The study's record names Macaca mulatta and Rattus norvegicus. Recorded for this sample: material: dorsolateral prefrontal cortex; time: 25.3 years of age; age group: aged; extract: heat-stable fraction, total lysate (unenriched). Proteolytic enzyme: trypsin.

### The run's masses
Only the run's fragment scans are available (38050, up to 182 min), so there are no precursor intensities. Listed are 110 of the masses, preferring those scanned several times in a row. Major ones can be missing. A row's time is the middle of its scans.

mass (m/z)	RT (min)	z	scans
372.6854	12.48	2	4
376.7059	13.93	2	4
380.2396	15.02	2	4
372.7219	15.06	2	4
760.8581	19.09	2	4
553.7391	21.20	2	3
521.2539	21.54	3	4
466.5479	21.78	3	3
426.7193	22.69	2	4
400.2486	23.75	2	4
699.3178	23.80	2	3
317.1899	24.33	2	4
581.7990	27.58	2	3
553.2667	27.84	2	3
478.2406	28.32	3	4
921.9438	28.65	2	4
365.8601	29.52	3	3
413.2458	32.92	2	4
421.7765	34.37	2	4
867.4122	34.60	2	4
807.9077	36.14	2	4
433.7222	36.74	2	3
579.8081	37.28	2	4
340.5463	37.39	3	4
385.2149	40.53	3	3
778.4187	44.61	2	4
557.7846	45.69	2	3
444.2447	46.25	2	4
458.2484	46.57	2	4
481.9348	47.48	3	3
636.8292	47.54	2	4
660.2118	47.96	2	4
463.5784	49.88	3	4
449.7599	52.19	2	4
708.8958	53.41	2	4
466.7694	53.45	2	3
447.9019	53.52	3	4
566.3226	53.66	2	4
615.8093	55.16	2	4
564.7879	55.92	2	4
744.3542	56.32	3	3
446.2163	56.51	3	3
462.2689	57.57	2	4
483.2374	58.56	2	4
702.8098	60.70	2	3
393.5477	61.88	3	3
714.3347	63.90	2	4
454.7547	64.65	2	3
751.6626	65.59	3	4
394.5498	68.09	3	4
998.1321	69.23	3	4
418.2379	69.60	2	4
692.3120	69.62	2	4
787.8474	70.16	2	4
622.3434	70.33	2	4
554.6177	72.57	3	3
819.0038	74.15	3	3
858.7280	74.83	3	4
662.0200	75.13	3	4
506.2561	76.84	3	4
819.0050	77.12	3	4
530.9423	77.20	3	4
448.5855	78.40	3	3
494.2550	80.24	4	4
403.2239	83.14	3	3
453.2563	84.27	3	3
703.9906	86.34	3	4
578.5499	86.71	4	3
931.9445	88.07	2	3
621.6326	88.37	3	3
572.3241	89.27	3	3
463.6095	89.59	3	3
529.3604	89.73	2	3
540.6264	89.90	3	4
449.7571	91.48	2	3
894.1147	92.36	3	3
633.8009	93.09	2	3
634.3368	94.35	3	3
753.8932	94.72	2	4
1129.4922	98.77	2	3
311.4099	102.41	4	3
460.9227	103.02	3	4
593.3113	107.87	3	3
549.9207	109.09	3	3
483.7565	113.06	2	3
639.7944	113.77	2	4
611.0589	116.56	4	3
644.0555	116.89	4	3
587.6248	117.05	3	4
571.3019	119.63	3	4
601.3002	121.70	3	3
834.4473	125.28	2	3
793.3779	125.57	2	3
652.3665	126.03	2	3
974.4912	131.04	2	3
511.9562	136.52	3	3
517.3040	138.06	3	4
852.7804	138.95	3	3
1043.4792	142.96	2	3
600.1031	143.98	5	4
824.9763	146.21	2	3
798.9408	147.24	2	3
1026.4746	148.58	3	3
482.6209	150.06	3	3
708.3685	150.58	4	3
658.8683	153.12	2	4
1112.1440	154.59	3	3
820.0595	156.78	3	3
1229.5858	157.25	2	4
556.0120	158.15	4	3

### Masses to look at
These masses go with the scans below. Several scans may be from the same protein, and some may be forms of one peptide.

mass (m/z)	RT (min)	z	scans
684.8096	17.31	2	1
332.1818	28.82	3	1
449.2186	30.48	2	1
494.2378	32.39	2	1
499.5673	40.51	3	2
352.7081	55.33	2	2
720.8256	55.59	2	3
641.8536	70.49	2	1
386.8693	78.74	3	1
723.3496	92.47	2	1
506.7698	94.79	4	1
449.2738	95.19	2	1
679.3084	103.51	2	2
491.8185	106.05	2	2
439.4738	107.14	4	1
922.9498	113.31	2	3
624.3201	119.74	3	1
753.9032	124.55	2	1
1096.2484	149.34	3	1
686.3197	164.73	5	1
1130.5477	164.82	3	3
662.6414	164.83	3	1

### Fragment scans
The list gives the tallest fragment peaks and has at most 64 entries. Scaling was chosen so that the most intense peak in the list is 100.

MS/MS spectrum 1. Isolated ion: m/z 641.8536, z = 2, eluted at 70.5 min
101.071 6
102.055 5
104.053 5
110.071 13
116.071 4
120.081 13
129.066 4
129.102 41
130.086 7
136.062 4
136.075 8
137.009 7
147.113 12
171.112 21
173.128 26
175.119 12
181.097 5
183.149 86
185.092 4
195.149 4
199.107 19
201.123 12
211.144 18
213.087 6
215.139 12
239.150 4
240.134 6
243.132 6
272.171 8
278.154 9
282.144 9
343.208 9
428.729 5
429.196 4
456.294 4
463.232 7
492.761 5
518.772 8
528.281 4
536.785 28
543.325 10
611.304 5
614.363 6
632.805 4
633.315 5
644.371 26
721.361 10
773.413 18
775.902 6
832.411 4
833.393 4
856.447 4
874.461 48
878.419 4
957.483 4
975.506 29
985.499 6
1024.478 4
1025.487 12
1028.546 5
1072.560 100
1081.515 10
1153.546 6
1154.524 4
Assigned peaks: {"175.12": "y1 +R", "272.17": "y2 +P", "343.21": "y3 +A", "456.29": "y4 +I", "543.33": "y5 +S", "644.37": "y6 +T", "773.41": "y7 +E", "874.46": "y8 +T", "975.51": "y9 +T", "1072.56": "y10 +P", "536.79": "y10^2", "211.14": "b2 +PI", "856.45": "y8-H2O", "428.73": "y8-H2O^2", "183.15": "a2", "171.11": "int. PT-CO", "173.13": "int. SI-CO", "181.10": "int. PT-H2O", "199.11": "int. PT", "201.12": "int. SI", "429.20": "int. PTTE", "102.06": "imm E"}
Peptide call: PIPTTETSIAPR
Est. probability: 0.99
Other candidates: nothing close
From: AP2-associated protein kinase 1 (EGK_05406, A0A8J8YR89)

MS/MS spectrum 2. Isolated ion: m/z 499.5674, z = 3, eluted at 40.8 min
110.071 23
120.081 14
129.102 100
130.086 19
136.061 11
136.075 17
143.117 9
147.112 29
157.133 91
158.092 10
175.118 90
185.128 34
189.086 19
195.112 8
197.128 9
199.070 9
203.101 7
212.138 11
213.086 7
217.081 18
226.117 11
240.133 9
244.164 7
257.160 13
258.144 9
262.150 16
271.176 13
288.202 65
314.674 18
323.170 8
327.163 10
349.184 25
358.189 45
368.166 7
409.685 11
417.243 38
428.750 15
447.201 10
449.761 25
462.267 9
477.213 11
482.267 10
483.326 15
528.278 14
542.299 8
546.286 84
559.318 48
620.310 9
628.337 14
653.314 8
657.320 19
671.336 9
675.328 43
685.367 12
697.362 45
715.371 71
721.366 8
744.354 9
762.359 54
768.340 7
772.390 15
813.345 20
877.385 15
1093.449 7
Assigned peaks: {"175.12": "y1 +R", "288.20": "y2 +I", "417.24": "y3 +E", "546.29": "y4 +E", "675.33": "y5 +E", "762.36": "y6 +S", "877.39": "y7 +D", "1093.45": "y9 +DT", "620.31": "b5", "368.17": "b6^2 +D", "158.09": "y1-NH3", "271.18": "y2-NH3", "528.28": "y4-H2O", "657.32": "y5-H2O", "744.35": "y6-H2O", "212.14": "b2-CH4SO", "671.34": "b6-CH4SO"}
Peptide call: KM(+15.99)KDTDSEEEIR
Est. probability: 0.99
Other candidates: nothing close
From: Calmodulin-1 (Calm1, P0DP29, Rattus norvegicus) (or a close relative)

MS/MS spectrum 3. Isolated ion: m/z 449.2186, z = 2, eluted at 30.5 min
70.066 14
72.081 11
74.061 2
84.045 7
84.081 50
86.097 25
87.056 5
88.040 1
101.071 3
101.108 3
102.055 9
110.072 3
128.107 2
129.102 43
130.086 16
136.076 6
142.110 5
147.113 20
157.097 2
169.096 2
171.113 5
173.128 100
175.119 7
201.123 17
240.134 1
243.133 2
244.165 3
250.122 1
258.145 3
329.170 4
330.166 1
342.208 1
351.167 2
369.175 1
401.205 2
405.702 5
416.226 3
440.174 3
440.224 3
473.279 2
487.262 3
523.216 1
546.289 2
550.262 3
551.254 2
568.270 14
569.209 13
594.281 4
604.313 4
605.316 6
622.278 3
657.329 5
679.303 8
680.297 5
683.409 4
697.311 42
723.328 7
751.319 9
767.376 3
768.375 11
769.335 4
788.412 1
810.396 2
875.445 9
Assigned peaks: {"175.12": "y1 +R", "568.27": "y4 +TYE", "697.31": "y5 +E", "810.40": "y6 +L", "405.70": "y6^2", "201.12": "b2 +SL", "330.17": "b3 +E", "594.28": "b5 +TY", "723.33": "b6 +E", "550.26": "y4-H2O", "551.25": "y4-NH3", "679.30": "y5-H2O", "680.30": "y5-NH3", "173.13": "a2", "243.13": "int. LE", "74.06": "imm T", "84.05": "imm E-H2O", "86.10": "imm L/I", "102.06": "imm E", "136.08": "imm Y"}
Peptide call: SLETYER
Est. probability: 0.99
Other candidates: nothing close
From: Vacuolar protein sorting-associated protein 72 homolog (EGK_01255, G7MDK0)

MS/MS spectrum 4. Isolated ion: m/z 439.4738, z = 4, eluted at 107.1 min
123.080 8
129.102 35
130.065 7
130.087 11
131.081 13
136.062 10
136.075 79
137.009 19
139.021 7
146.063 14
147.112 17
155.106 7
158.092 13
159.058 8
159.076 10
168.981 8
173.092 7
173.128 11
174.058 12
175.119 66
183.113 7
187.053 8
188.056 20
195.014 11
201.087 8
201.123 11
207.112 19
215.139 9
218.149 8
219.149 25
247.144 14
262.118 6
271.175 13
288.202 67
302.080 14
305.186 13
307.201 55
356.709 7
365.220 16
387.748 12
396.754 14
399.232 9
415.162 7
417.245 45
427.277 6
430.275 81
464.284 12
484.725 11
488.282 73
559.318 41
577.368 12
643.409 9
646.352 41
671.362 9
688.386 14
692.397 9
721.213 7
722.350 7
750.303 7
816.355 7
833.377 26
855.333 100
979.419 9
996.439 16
Assigned peaks: {"175.12": "y1 +R", "288.20": "y2 +L", "417.25": "y3 +E", "488.28": "y4 +A", "559.32": "y5 +A", "646.35": "y6 +S", "247.14": "b2 +VF", "833.38": "b8", "996.44": "b9 +Y", "158.09": "y1-NH3", "271.18": "y2-NH3", "399.23": "y3-H2O", "816.36": "b8-NH3", "979.42": "b9-NH3", "219.15": "a2", "131.08": "int. SA-CO", "159.08": "int. SA", "173.09": "int. AE-CO", "173.13": "int. IS-CO", "183.11": "int. IS-H2O", "201.09": "int. AE", "201.12": "int. IS", "136.08": "imm Y"}
Peptide call: VFDKDGNGYISAAELR
Est. probability: 0.99
Other candidates: nothing close
From: Calmodulin-1 (Calm1, P0DP29, Rattus norvegicus)

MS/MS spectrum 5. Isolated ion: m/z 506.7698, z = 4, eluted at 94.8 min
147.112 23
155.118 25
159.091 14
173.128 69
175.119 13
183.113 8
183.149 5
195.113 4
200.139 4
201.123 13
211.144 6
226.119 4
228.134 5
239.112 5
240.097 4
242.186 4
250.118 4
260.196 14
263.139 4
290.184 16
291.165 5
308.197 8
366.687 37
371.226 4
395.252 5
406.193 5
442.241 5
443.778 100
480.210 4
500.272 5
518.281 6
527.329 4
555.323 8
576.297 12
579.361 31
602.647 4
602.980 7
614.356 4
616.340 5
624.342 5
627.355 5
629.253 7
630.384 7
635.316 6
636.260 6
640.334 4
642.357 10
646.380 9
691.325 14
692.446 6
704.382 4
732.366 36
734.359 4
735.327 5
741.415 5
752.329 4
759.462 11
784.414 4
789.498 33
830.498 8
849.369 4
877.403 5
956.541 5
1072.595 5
Assigned peaks: {"147.11": "y1 +K", "260.20": "y2 +I", "518.28": "y4 +EE", "646.38": "y5 +K", "759.46": "y6 +L", "830.50": "y7 +A", "1072.60": "y9 +NQ", "784.41": "y13^2", "201.12": "b2 +TV", "242.19": "y2-H2O", "371.23": "y3-H2O", "500.27": "y4-H2O", "183.11": "b2-H2O", "173.13": "a2"}
Peptide call: TVQQHQMVNQALKEEIK
Est. probability: 0.99
Other candidates: nothing close
From: BolA-like protein 3 (BOLA3, F6Y6R2)

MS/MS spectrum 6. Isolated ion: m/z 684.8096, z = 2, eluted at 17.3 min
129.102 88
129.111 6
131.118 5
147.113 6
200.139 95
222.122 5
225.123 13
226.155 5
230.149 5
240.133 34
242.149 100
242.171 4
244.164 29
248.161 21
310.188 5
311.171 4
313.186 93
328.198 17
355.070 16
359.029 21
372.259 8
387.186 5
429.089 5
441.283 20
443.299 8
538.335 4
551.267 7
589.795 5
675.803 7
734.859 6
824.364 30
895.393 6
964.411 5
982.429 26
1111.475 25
Assigned peaks: {"147.11": "y1 +K", "248.16": "y2 +T", "551.27": "y5 +TSD", "824.36": "y8 +GTD", "895.39": "y9 +A", "982.43": "y10 +S", "1111.48": "y11 +E", "387.19": "b3 +EKE", "129.10": "y1-H2O", "964.41": "y10-H2O", "240.13": "b2-H2O", "230.15": "a2", "675.80": "precursor-H2O^2"}
Peptide call: EKESAGTDTSDTK
Est. probability: 0.99
Other candidates: nothing close
From: GPRIN family member 3 (GPRIN3, A0A5F7ZUZ2)

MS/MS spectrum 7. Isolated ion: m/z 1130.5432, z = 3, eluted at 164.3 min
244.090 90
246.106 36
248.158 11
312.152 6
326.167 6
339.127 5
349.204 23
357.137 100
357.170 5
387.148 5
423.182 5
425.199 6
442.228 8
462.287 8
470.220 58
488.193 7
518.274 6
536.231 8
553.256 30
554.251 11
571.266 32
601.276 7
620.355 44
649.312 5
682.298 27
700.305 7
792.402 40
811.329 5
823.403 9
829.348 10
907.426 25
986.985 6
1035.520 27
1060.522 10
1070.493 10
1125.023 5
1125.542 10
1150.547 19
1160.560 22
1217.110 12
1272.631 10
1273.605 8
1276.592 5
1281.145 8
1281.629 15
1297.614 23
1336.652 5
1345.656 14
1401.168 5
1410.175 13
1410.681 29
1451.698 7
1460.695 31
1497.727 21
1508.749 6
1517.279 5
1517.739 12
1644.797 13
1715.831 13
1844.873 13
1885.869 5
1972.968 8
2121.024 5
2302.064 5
Assigned peaks: {"248.16": "y2 +TK", "349.20": "y3 +T", "462.29": "y4 +I", "620.36": "y6 +GT", "792.40": "y8 +GD", "907.43": "y9 +D", "1035.52": "y10 +K", "1150.55": "y11 +D", "1297.61": "y12 +F", "649.31": "y12^2", "1497.73": "y14 +SL", "1644.80": "y15 +F", "1715.83": "y16 +A", "1844.87": "y17 +E", "1972.97": "y18 +K", "986.99": "y18^2", "1060.52": "y19^2 +F", "1160.56": "y21^2 +AE", "1217.11": "y22^2 +I", "1345.66": "y24^2 +EQ", "1410.18": "y25^2 +E", "1460.70": "y26^2 +T", "357.14": "b3 +(+42.01)-ADQ", "470.22": "b4 +L", "571.27": "b5 +T", "700.31": "b6 +E", "829.35": "b7 +E", "1070.49": "b9 +QI", "1336.65": "y24-H2O^2", "1401.17": "y25-H2O^2", "1451.70": "y26-H2O^2", "339.13": "b3-H2O", "553.26": "b5-H2O", "682.30": "b6-H2O", "442.23": "a4", "244.09": "int. DQ", "387.15": "int. EEQ", "488.19": "int. TEEQ", "1410.68": "y25^2 isotope"}
Peptide call: (+42.01)-ADQLTEEQIAEFKEAFSLFDKDGDGTITTK
Est. probability: 0.99
Other candidates: nothing close
From: Calmodulin-1 (Calm1, P0DP29, Rattus norvegicus)

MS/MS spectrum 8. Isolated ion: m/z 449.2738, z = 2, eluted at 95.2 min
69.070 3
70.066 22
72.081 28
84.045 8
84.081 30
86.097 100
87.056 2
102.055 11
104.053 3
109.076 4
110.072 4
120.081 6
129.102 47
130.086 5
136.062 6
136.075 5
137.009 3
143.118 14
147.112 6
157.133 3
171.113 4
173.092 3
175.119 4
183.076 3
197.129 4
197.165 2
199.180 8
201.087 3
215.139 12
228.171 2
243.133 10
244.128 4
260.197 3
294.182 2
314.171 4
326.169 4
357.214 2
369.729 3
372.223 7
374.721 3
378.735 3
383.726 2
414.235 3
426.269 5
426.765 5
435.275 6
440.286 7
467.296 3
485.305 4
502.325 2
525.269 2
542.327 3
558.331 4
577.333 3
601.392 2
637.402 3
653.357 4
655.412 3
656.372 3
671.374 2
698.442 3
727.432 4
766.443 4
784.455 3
Assigned peaks: {"147.11": "y1 +K", "260.20": "y2 +L", "502.33": "y4 +EL", "727.43": "y7 +APG", "784.46": "y8 +G", "171.11": "b2 +LG", "525.27": "b6", "129.10": "y1-H2O", "130.09": "y1-NH3", "485.31": "y4-NH3", "542.33": "y5-NH3", "766.44": "y8-H2O", "383.73": "y8-H2O^2", "143.12": "a2", "70.07": "imm P", "84.05": "imm E-H2O", "84.08": "imm K-NH3", "86.10": "imm L/I", "102.06": "imm E"}
Peptide call: LGAPGELLK
Est. probability: 0.75
Other candidates: nothing close
From: Homeobox protein (HOXB9, A0A5F7ZVY4), if the peptide is right

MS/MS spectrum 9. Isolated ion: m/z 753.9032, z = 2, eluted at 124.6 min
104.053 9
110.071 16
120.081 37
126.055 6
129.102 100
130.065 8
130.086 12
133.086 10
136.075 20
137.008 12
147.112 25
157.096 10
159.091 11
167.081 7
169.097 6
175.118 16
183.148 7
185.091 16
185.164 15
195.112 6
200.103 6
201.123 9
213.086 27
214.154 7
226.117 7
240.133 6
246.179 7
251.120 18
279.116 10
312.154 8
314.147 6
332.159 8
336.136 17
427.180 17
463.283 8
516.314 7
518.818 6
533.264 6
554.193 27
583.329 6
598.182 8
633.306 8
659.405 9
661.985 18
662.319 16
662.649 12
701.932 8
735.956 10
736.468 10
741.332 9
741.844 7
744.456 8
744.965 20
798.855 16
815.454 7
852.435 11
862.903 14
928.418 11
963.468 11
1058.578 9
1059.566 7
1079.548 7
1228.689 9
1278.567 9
Assigned peaks: {"147.11": "y1 +K", "246.18": "y2 +V", "516.31": "y5 +AQA", "815.45": "y8 +DAI", "1058.58": "y10 +DK", "1228.69": "y12 +GI", "279.12": "b2 +MF", "336.14": "b3 +G", "129.10": "y1-H2O", "130.09": "y1-NH3", "463.28": "y9-H2O^2", "251.12": "a2", "104.05": "imm M", "120.08": "imm F"}
Peptide call: MFGIDKDAIAQAVK
Est. probability: 0.99
Other candidates: nothing close
From: Transketolase (TKT, I0FJ64)

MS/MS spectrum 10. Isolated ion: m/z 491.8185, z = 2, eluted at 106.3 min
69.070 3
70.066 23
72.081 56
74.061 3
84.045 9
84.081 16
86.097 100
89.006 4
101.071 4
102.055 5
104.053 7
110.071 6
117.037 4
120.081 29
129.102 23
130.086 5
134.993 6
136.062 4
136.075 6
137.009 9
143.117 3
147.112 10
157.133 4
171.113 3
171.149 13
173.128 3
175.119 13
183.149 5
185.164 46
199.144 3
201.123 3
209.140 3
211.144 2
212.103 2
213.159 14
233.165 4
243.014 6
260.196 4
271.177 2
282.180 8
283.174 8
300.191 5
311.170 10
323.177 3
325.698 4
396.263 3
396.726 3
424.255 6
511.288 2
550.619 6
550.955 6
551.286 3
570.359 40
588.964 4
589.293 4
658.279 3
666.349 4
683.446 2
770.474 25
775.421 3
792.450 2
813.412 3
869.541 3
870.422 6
Assigned peaks: {"147.11": "y1 +K", "260.20": "y2 +L", "570.36": "y6", "683.45": "y7 +L", "770.47": "y8 +S", "869.54": "y9 +V", "213.16": "b2 +LV", "300.19": "b3 +S", "129.10": "y1-H2O", "130.09": "y1-NH3", "282.18": "b3-H2O", "185.16": "a2", "173.13": "int. SL-CO", "183.15": "int. LP-CO", "201.12": "int. SL", "211.14": "int. LP", "212.10": "int. PGG", "311.17": "int. PGGV", "424.26": "int. PGGVL", "70.07": "imm P", "72.08": "imm V", "84.08": "imm K-NH3", "86.10": "imm L/I"}
Peptide call: LVSLPGGVLK
Est. probability: 0.99
Other candidates: nothing close
From: GPRIN family member 3 (GPRIN3, A0A5F7ZUZ2)

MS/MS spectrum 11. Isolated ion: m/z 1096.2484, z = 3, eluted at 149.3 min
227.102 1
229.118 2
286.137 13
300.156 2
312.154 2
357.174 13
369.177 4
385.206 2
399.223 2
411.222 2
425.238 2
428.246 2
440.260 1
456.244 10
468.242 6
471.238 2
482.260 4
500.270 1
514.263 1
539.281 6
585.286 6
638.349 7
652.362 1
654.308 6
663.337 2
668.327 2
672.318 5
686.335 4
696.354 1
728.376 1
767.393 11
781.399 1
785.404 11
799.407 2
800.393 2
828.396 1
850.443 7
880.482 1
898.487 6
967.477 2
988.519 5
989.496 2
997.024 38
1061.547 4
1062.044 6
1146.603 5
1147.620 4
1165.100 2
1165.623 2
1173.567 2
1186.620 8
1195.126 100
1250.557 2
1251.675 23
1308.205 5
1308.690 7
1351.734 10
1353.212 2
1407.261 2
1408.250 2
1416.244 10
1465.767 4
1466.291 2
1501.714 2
Assigned peaks: {"663.34": "y6", "850.44": "y15^2", "997.02": "y18^2 +PPV", "1061.55": "y19^2 +E", "1146.60": "y21^2 +GL", "1195.13": "y22^2 +P", "1251.68": "y23^2 +I", "1308.21": "y24^2 +L", "1351.73": "y25^2 +S", "1416.24": "y26^2 +E", "1465.77": "y27^2 +V", "286.14": "b3 +ADV", "357.17": "b4 +A", "456.24": "b5 +V", "585.29": "b6 +E", "672.32": "b7 +S", "785.40": "b8 +L", "898.49": "b9 +I", "988.52": "y18-NH3^2", "1186.62": "y22-NH3^2", "1407.26": "y26-H2O^2", "654.31": "b7-H2O", "767.39": "b8-H2O", "880.48": "b9-H2O", "1147.62": "b12-H2O", "227.10": "int. EP", "229.12": "int. VE", "300.16": "int. AVE", "385.21": "int. DVAV", "399.22": "int. VAVE", "1062.04": "y19^2 isotope"}
Peptide call: ADVAVESLIPGLEPPVPQRLPSQTESVTSNR
Est. probability: 0.90
Other candidates: nothing close
From: AP2-associated protein kinase 1 (EGK_05406, A0A8J8YR89)

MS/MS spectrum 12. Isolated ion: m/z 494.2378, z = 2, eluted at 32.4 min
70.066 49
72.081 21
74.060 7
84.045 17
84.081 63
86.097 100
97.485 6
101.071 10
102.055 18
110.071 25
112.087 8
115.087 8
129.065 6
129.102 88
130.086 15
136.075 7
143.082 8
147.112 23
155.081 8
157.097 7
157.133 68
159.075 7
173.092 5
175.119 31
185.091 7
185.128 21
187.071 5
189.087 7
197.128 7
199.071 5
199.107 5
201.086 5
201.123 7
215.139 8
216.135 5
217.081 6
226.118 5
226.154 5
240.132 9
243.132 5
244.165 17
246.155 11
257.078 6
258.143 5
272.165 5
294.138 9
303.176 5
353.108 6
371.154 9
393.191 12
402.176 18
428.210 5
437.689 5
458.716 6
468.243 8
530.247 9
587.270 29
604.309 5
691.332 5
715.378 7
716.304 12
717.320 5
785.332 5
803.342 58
Assigned peaks: {"175.12": "y1 +R", "393.19": "y3 +SM", "530.25": "y4 +H", "587.27": "y5 +G", "294.14": "y5^2", "716.30": "y6 +E", "803.34": "y7 +S", "402.18": "y7^2", "458.72": "y8^2 +L", "185.13": "b2 +AL", "785.33": "y7-H2O", "157.13": "a2", "244.17": "a3", "159.08": "int. EG-CO", "187.07": "int. EG", "189.09": "int. SE-CO", "199.07": "int. SE-H2O", "201.12": "int. LS", "217.08": "int. SE", "84.05": "imm E-H2O", "86.10": "imm L/I", "102.06": "imm E", "110.07": "imm H", "112.09": "imm R-NH3"}
Peptide call: ALSEGHSMR
Est. probability: 0.99
Other candidates: nothing close
From: SLIT-ROBO Rho GTPase activating protein 3 (SRGAP3, F7HDV0)

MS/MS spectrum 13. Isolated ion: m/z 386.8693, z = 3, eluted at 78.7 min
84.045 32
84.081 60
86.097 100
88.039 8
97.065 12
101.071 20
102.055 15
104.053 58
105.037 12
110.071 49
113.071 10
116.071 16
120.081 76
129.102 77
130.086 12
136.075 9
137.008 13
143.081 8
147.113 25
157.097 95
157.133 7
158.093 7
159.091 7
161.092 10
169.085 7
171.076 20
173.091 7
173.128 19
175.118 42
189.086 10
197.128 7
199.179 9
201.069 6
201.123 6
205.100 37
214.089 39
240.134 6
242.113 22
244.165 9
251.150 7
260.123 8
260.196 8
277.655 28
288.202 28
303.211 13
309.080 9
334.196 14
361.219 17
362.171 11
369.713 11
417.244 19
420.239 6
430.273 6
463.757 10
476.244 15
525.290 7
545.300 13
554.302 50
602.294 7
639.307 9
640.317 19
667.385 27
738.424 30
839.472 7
Assigned peaks: {"175.12": "y1 +R", "288.20": "y2 +L", "417.24": "y3 +E", "554.30": "y4 +H", "277.66": "y4^2", "667.39": "y5 +L", "334.20": "y5^2", "738.42": "y6 +A", "369.71": "y6^2", "839.47": "y7 +T", "420.24": "y7^2", "463.76": "y8^2 +S", "158.09": "y1-NH3", "205.10": "a2", "242.11": "int. STA-H2O", "260.12": "int. STA", "84.05": "imm E-H2O", "86.10": "imm L/I", "102.06": "imm E", "104.05": "imm M", "110.07": "imm H"}
Peptide call: TMSTALHELR
Est. probability: 0.99
Other candidates: nothing close
From: SLIT-ROBO Rho GTPase activating protein 3 (SRGAP3, F7HDV0)

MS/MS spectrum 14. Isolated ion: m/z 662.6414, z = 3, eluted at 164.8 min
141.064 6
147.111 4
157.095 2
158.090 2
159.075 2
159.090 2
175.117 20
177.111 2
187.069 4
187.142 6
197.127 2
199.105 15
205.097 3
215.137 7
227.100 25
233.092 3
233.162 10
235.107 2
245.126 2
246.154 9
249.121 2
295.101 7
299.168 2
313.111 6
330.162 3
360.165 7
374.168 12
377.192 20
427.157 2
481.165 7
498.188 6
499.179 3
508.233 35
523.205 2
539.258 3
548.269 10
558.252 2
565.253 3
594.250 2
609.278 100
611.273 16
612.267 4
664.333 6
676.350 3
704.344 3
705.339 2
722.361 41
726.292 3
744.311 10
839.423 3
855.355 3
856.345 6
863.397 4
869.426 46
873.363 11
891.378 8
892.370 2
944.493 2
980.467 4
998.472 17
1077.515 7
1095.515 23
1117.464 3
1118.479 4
Assigned peaks: {"175.12": "y1 +R", "246.15": "y2 +A", "377.19": "y3 +M", "508.23": "y4 +M", "609.28": "y5 +T", "722.36": "y6 +L", "869.43": "y7 +F", "998.47": "y8 +E", "1095.52": "y9 +P", "548.27": "y9^2", "187.07": "b2 +AD", "744.31": "b8", "891.38": "b9 +F", "1117.46": "b11 +PE", "158.09": "y1-NH3", "360.17": "y3-NH3", "704.34": "y6-H2O", "705.34": "y6-NH3", "980.47": "y8-H2O", "1077.52": "y9-H2O", "539.26": "y9-H2O^2", "863.40": "y15-NH3^2", "498.19": "b6-H2O", "499.18": "b6-NH3", "611.27": "b7-H2O", "726.29": "b8-H2O", "873.36": "b9-H2O", "159.08": "a2", "187.14": "int. TI-CO", "197.13": "int. TI-H2O", "199.11": "int. PE-CO", "205.10": "int. TM-CO", "215.14": "int. TI", "227.10": "int. PE", "233.09": "int. TM", "245.13": "int. FP", "330.16": "int. TID", "374.17": "int. FPE"}
Peptide call: ADGNGTIDFPEFLTMMAR
Est. probability: 0.99
Other candidates: nothing close
From: Calmodulin-1 (Calm1, P0DP29, Rattus norvegicus)

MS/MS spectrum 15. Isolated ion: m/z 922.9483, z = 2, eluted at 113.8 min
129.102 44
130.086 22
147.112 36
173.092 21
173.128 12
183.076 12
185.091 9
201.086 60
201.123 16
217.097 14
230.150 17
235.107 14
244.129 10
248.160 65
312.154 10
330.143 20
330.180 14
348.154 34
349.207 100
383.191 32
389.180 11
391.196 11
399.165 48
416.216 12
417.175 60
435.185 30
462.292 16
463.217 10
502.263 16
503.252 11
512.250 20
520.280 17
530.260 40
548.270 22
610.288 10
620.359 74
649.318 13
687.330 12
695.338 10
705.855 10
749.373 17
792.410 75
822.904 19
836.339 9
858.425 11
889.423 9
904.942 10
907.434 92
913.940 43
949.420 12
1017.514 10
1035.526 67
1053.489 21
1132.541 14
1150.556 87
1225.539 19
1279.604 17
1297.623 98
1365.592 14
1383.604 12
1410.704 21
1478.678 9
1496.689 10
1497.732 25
Against scan 7, the neutral mass is about 1544.73 Da lighter. Recurring here: scan 7's y6, y8, y9, y10, y11, y12, y12^2 and y14.
Assigned peaks: {"147.11": "y1 +K", "248.16": "y2 +T", "349.21": "y3 +T", "462.29": "y4 +I", "620.36": "y6 +GT", "792.41": "y8 +GD", "907.43": "y9 +D", "1035.53": "y10 +K", "1150.56": "y11 +D", "1297.62": "y12 +F", "649.32": "y12^2", "1410.70": "y13 +L", "705.86": "y13^2", "1497.73": "y14 +S", "749.37": "y14^2", "822.90": "y15^2 +F", "858.43": "y16^2 +A", "201.09": "b2 +EA", "348.15": "b3 +F", "435.19": "b4 +S", "548.27": "b5 +L", "695.34": "b6 +F", "1053.49": "b9 +DKD", "1225.54": "b11 +GD", "1383.60": "b13 +GT", "1496.69": "b14 +I", "129.10": "y1-H2O", "130.09": "y1-NH3", "230.15": "y2-H2O", "889.42": "y9-H2O", "1017.51": "y10-H2O", "1132.54": "y11-H2O", "1279.60": "y12-H2O", "183.08": "b2-H2O", "330.14": "b3-H2O", "417.18": "b4-H2O", "530.26": "b5-H2O", "1365.59": "b13-H2O", "1478.68": "b14-H2O", "173.09": "a2", "913.94": "precursor-H2O^2", "173.13": "int. SL-CO", "201.12": "int. SL", "217.10": "int. FS-H2O", "235.11": "int. FS", "244.13": "int. DK", "391.20": "int. FDK", "463.22": "int. SLFD"}
Peptide call: EAFSLFDKDGDGTITTK
Est. probability: 0.99
Other candidates: nothing close
From: Calmodulin-1 (Calm1, P0DP29, Rattus norvegicus)

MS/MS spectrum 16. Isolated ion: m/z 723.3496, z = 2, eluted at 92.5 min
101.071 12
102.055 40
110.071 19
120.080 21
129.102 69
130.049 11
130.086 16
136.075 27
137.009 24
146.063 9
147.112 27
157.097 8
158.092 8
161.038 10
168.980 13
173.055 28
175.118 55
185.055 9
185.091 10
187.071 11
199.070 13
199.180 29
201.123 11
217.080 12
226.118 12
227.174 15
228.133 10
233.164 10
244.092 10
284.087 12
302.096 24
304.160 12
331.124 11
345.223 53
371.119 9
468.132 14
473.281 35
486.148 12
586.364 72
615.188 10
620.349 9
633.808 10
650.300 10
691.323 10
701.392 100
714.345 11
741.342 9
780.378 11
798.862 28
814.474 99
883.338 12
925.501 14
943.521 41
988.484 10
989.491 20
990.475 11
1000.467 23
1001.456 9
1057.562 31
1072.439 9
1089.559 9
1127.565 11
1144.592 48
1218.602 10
Assigned peaks: {"175.12": "y1 +R", "345.22": "y3 +GI", "473.28": "y4 +Q", "586.36": "y5 +L", "701.39": "y6 +D", "814.47": "y7 +L", "943.52": "y8 +E", "1057.56": "y9 +N", "1144.59": "y10 +S", "173.06": "b2 +N(+0.98)G", "302.10": "b3 +E", "158.09": "y1-NH3", "925.50": "y8-H2O", "1127.57": "y10-NH3", "284.09": "b3-H2O", "371.12": "b4-H2O", "486.15": "b5-NH3", "615.19": "b6-NH3", "714.35": "precursor-H2O^2", "187.07": "int. GE", "199.07": "int. ES-H2O", "217.08": "int. ES", "244.09": "int. NE", "331.12": "int. ESN", "101.07": "imm Q", "102.06": "imm E"}
Peptide call: N(+0.98)GESNELDLQGIR
Est. probability: 0.98
Other candidates: nothing close
From: MIR-interacting saposin-like protein (EGK_03799, A0A8J8XE45)

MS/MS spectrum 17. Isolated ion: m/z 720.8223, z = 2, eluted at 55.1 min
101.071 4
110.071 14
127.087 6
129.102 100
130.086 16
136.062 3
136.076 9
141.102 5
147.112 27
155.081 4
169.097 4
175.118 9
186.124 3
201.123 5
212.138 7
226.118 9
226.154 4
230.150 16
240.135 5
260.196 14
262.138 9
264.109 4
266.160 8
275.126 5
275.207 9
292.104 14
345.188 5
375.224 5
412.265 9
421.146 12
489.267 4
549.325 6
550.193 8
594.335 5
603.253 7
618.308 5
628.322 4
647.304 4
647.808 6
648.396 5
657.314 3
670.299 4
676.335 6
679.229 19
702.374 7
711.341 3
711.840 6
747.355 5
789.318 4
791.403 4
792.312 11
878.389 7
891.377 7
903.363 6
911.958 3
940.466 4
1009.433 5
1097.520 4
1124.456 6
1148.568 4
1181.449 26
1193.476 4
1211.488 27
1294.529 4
Assigned peaks: {"147.11": "y1 +K", "262.14": "y2 +D", "375.22": "y3 +I", "489.27": "y4 +N", "618.31": "y5 +E", "747.36": "y6 +E", "878.39": "y7 +M", "1009.43": "y8 +M", "1124.46": "y9 +D", "1211.49": "y10 +S", "670.30": "y11^2 +K", "230.15": "b2 +TK", "1294.53": "b11", "129.10": "y1-H2O", "130.09": "y1-NH3", "1193.48": "y10-H2O", "212.14": "b2-H2O"}
Peptide call: TKSDMMEENIDK
Est. probability: 0.99
Other candidates: nothing close
From: High mobility group nucleosome binding domain 5 (HMGN5, F7G387)
Likely also present: MRAEDGENYDIK/2 at m/z 720.83, with y2 260.20, b5 603.25, b7 789.32, b8 903.36, b10 1181.45

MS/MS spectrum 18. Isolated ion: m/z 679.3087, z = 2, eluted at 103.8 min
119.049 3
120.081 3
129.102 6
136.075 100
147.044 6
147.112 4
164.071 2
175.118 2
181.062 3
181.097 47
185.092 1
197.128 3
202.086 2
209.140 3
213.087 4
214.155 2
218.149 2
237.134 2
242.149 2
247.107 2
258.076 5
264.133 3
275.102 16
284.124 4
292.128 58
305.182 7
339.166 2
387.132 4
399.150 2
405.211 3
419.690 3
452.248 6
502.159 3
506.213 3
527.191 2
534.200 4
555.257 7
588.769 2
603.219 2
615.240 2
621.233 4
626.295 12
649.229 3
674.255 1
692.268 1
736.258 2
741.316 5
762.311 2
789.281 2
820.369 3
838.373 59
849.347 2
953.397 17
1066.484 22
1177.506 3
Assigned peaks: none
Peptide call: no peptide assigned

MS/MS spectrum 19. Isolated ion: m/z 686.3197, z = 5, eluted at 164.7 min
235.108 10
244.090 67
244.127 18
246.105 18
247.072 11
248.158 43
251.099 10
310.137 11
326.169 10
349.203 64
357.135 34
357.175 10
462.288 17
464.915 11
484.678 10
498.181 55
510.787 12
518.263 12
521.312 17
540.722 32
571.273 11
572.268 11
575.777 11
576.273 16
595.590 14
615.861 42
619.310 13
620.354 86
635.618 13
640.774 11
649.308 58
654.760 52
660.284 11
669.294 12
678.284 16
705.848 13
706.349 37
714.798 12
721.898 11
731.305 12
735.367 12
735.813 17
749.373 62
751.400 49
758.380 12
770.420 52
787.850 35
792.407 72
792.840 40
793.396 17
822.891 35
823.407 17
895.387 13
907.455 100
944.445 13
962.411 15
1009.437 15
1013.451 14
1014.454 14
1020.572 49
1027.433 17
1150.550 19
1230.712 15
Against scan 7, the neutral mass is about 37.95 Da heavier. The peaks in common include that scan's y2, y3, y4, y6, y8, y11 and y12^2.
Assigned peaks: {"248.16": "y2 +TK", "349.20": "y3 +T", "462.29": "y4 +I", "620.35": "y6 +GT", "735.37": "y7 +D", "792.41": "y8 +G", "518.26": "y10^2 +KD", "1150.55": "y11 +D", "575.78": "y11^2", "649.31": "y12^2 +F", "705.85": "y13^2 +L", "749.37": "y14^2 +S", "822.89": "y15^2 +F", "1009.44": "b17^2", "357.18": "int. DQL"}
Peptide call: ADQLT(+79.97)EEQIAEFKEAFSLFDKDGDGTITTK
Est. probability: 0.90
Other candidates: nothing close
From: Calmodulin-1 (Calm1, P0DP29, Rattus norvegicus)

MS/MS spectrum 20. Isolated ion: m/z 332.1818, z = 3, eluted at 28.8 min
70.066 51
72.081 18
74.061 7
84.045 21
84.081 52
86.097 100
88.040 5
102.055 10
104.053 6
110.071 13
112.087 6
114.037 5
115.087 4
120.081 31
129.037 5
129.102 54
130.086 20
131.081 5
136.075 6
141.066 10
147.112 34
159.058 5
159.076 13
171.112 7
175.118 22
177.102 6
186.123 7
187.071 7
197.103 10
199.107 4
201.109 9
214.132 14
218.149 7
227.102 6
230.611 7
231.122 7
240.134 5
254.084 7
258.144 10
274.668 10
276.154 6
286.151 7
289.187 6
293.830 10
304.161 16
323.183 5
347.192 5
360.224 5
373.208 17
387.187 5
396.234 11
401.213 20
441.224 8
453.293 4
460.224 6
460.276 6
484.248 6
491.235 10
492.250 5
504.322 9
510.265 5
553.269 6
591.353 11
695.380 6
Assigned peaks: {"147.11": "y1 +K", "74.06": "y1^2", "276.15": "y2 +E", "373.21": "y3 +P", "510.27": "y4 +H", "695.38": "y6 +GK", "441.22": "y8^2 +GE", "171.11": "b2 +LG", "129.10": "y1-H2O", "130.09": "y1-NH3", "258.14": "y2-H2O", "492.25": "y4-H2O", "323.18": "int. GKH", "70.07": "imm P", "84.05": "imm E-H2O", "84.08": "imm K-NH3", "86.10": "imm L/I", "102.06": "imm E", "110.07": "imm H"}
Peptide call: LGEGKHPEK
Est. probability: 0.99
Other candidates: nothing close
From: AP2-associated protein kinase 1 (EGK_05406, A0A8J8YR89)

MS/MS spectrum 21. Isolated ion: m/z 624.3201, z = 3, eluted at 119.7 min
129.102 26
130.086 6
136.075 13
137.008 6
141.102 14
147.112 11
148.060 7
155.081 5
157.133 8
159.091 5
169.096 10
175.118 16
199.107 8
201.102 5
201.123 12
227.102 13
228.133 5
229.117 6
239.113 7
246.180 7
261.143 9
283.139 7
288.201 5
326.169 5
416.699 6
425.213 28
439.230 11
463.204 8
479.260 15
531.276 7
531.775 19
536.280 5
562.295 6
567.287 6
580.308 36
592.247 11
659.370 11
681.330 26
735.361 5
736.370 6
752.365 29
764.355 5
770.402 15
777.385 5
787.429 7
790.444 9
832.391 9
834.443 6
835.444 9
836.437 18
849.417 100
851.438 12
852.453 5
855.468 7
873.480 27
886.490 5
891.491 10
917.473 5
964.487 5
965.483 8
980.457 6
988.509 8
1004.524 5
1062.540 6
Assigned peaks: {"175.12": "y1 +R", "439.23": "y3 +YT", "567.29": "y4 +Q", "681.33": "y5 +N", "752.37": "y6 +A", "849.42": "y7 +P", "425.21": "y7^2", "980.46": "y8 +M", "229.12": "b2 +DL", "479.26": "b4 +IH", "580.31": "b5 +T", "790.44": "b7 +PL", "891.49": "b8 +T", "832.39": "y7-NH3", "416.70": "y7-NH3^2", "562.30": "b5-H2O", "873.48": "b8-H2O", "1004.52": "b9-H2O", "201.12": "a2", "141.10": "int. PA-CO", "169.10": "int. PA", "199.11": "int. TP", "239.11": "int. HT", "283.14": "int. PAN", "136.08": "imm Y"}
Peptide call: DLIHTPLTMPANQYTR
Est. probability: 0.99
Other candidates: nothing close
From: GPRIN family member 3 (GPRIN3, A0A5F7ZUZ2)

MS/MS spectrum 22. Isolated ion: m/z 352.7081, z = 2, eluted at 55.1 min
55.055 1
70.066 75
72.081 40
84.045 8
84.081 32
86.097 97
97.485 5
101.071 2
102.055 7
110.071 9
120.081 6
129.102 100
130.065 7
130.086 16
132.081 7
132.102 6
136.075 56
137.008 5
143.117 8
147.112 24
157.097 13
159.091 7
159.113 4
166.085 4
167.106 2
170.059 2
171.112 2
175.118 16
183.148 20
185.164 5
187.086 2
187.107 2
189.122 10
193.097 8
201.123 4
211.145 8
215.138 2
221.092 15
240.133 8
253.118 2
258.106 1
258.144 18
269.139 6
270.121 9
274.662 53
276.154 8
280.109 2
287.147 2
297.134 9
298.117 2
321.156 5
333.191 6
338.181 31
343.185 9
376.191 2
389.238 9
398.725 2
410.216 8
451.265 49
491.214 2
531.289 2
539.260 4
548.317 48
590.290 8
Assigned peaks: none
Peptide call: not identified

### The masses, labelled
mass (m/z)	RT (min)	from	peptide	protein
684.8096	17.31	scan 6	EKESAGTDTSDTK	GPRIN3
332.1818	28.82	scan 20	LGEGKHPEK	AP2-associated protein kinase 1 (A0A8J8YR89)
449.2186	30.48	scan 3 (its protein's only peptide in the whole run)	SLETYER	Vacuolar protein sorting-associated protein 72 homolog (G7MDK0) (rests on one peptide)
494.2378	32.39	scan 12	ALSEGHSMR	SRGAP3
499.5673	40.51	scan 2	KM(+15.99)KDTDSEEEIR	Calm1 (or a close relative)
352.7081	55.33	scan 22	unlabelled	-
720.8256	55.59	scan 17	TKSDMMEENIDK	HMGN5
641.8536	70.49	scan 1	PIPTTETSIAPR	AP2-associated protein kinase 1 (A0A8J8YR89)
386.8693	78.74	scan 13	TMSTALHELR	SRGAP3
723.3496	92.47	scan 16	N(+0.98)GESNELDLQGIR	MIR-interacting saposin-like protein (A0A8J8XE45)
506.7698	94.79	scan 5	TVQQHQMVNQALKEEIK	BOLA3
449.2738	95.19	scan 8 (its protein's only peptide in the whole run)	LGAPGELLK (uncertain)	HOXB9, if the peptide is right (rests on one peptide)
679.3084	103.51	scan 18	unlabelled	-
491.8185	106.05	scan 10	LVSLPGGVLK	GPRIN3
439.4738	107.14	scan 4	VFDKDGNGYISAAELR	Calm1
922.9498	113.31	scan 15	EAFSLFDKDGDGTITTK	Calm1
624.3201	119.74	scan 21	DLIHTPLTMPANQYTR	GPRIN3
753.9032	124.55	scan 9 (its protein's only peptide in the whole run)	MFGIDKDAIAQAVK	TKT (rests on one peptide)
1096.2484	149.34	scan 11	ADVAVESLIPGLEPPVPQRLPSQTESVTSNR	AP2-associated protein kinase 1 (A0A8J8YR89)
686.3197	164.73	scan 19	ADQLT(+79.97)EEQIAEFKEAFSLFDKDGDGTITTK	Calm1
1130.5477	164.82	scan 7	(+42.01)-ADQLTEEQIAEFKEAFSLFDKDGDGTITTK	Calm1
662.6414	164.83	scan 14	ADGNGTIDFPEFLTMMAR	Calm1

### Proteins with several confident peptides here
- Scans 1, 11 and 20: 3 peptides of AP2-associated protein kinase 1 (EGK_05406, A0A8J8YR89). These scans cover residues 356-367, 720-728 and 826-856 of its 962 residues.
- Scans 2, 4, 7, 14, 15 and 19: 5 peptides of Calmodulin-1 (Calm1, P0DP29, Rattus norvegicus). These scans cover residues 2-31, 58-87 and 92-107 of its 149 residues. 1 of the peptides could also come from a close relative.
- Scans 6, 10 and 21: 3 peptides of GPRIN family member 3 (GPRIN3, A0A5F7ZUZ2). These scans cover residues 120-135, 410-419 and 548-560 of its 776 residues.
- Scans 12 and 13: 2 peptides of SLIT-ROBO Rho GTPase activating protein 3 (SRGAP3, F7HDV0). These scans cover residues 935-943 and 972-981 of its 1104 residues.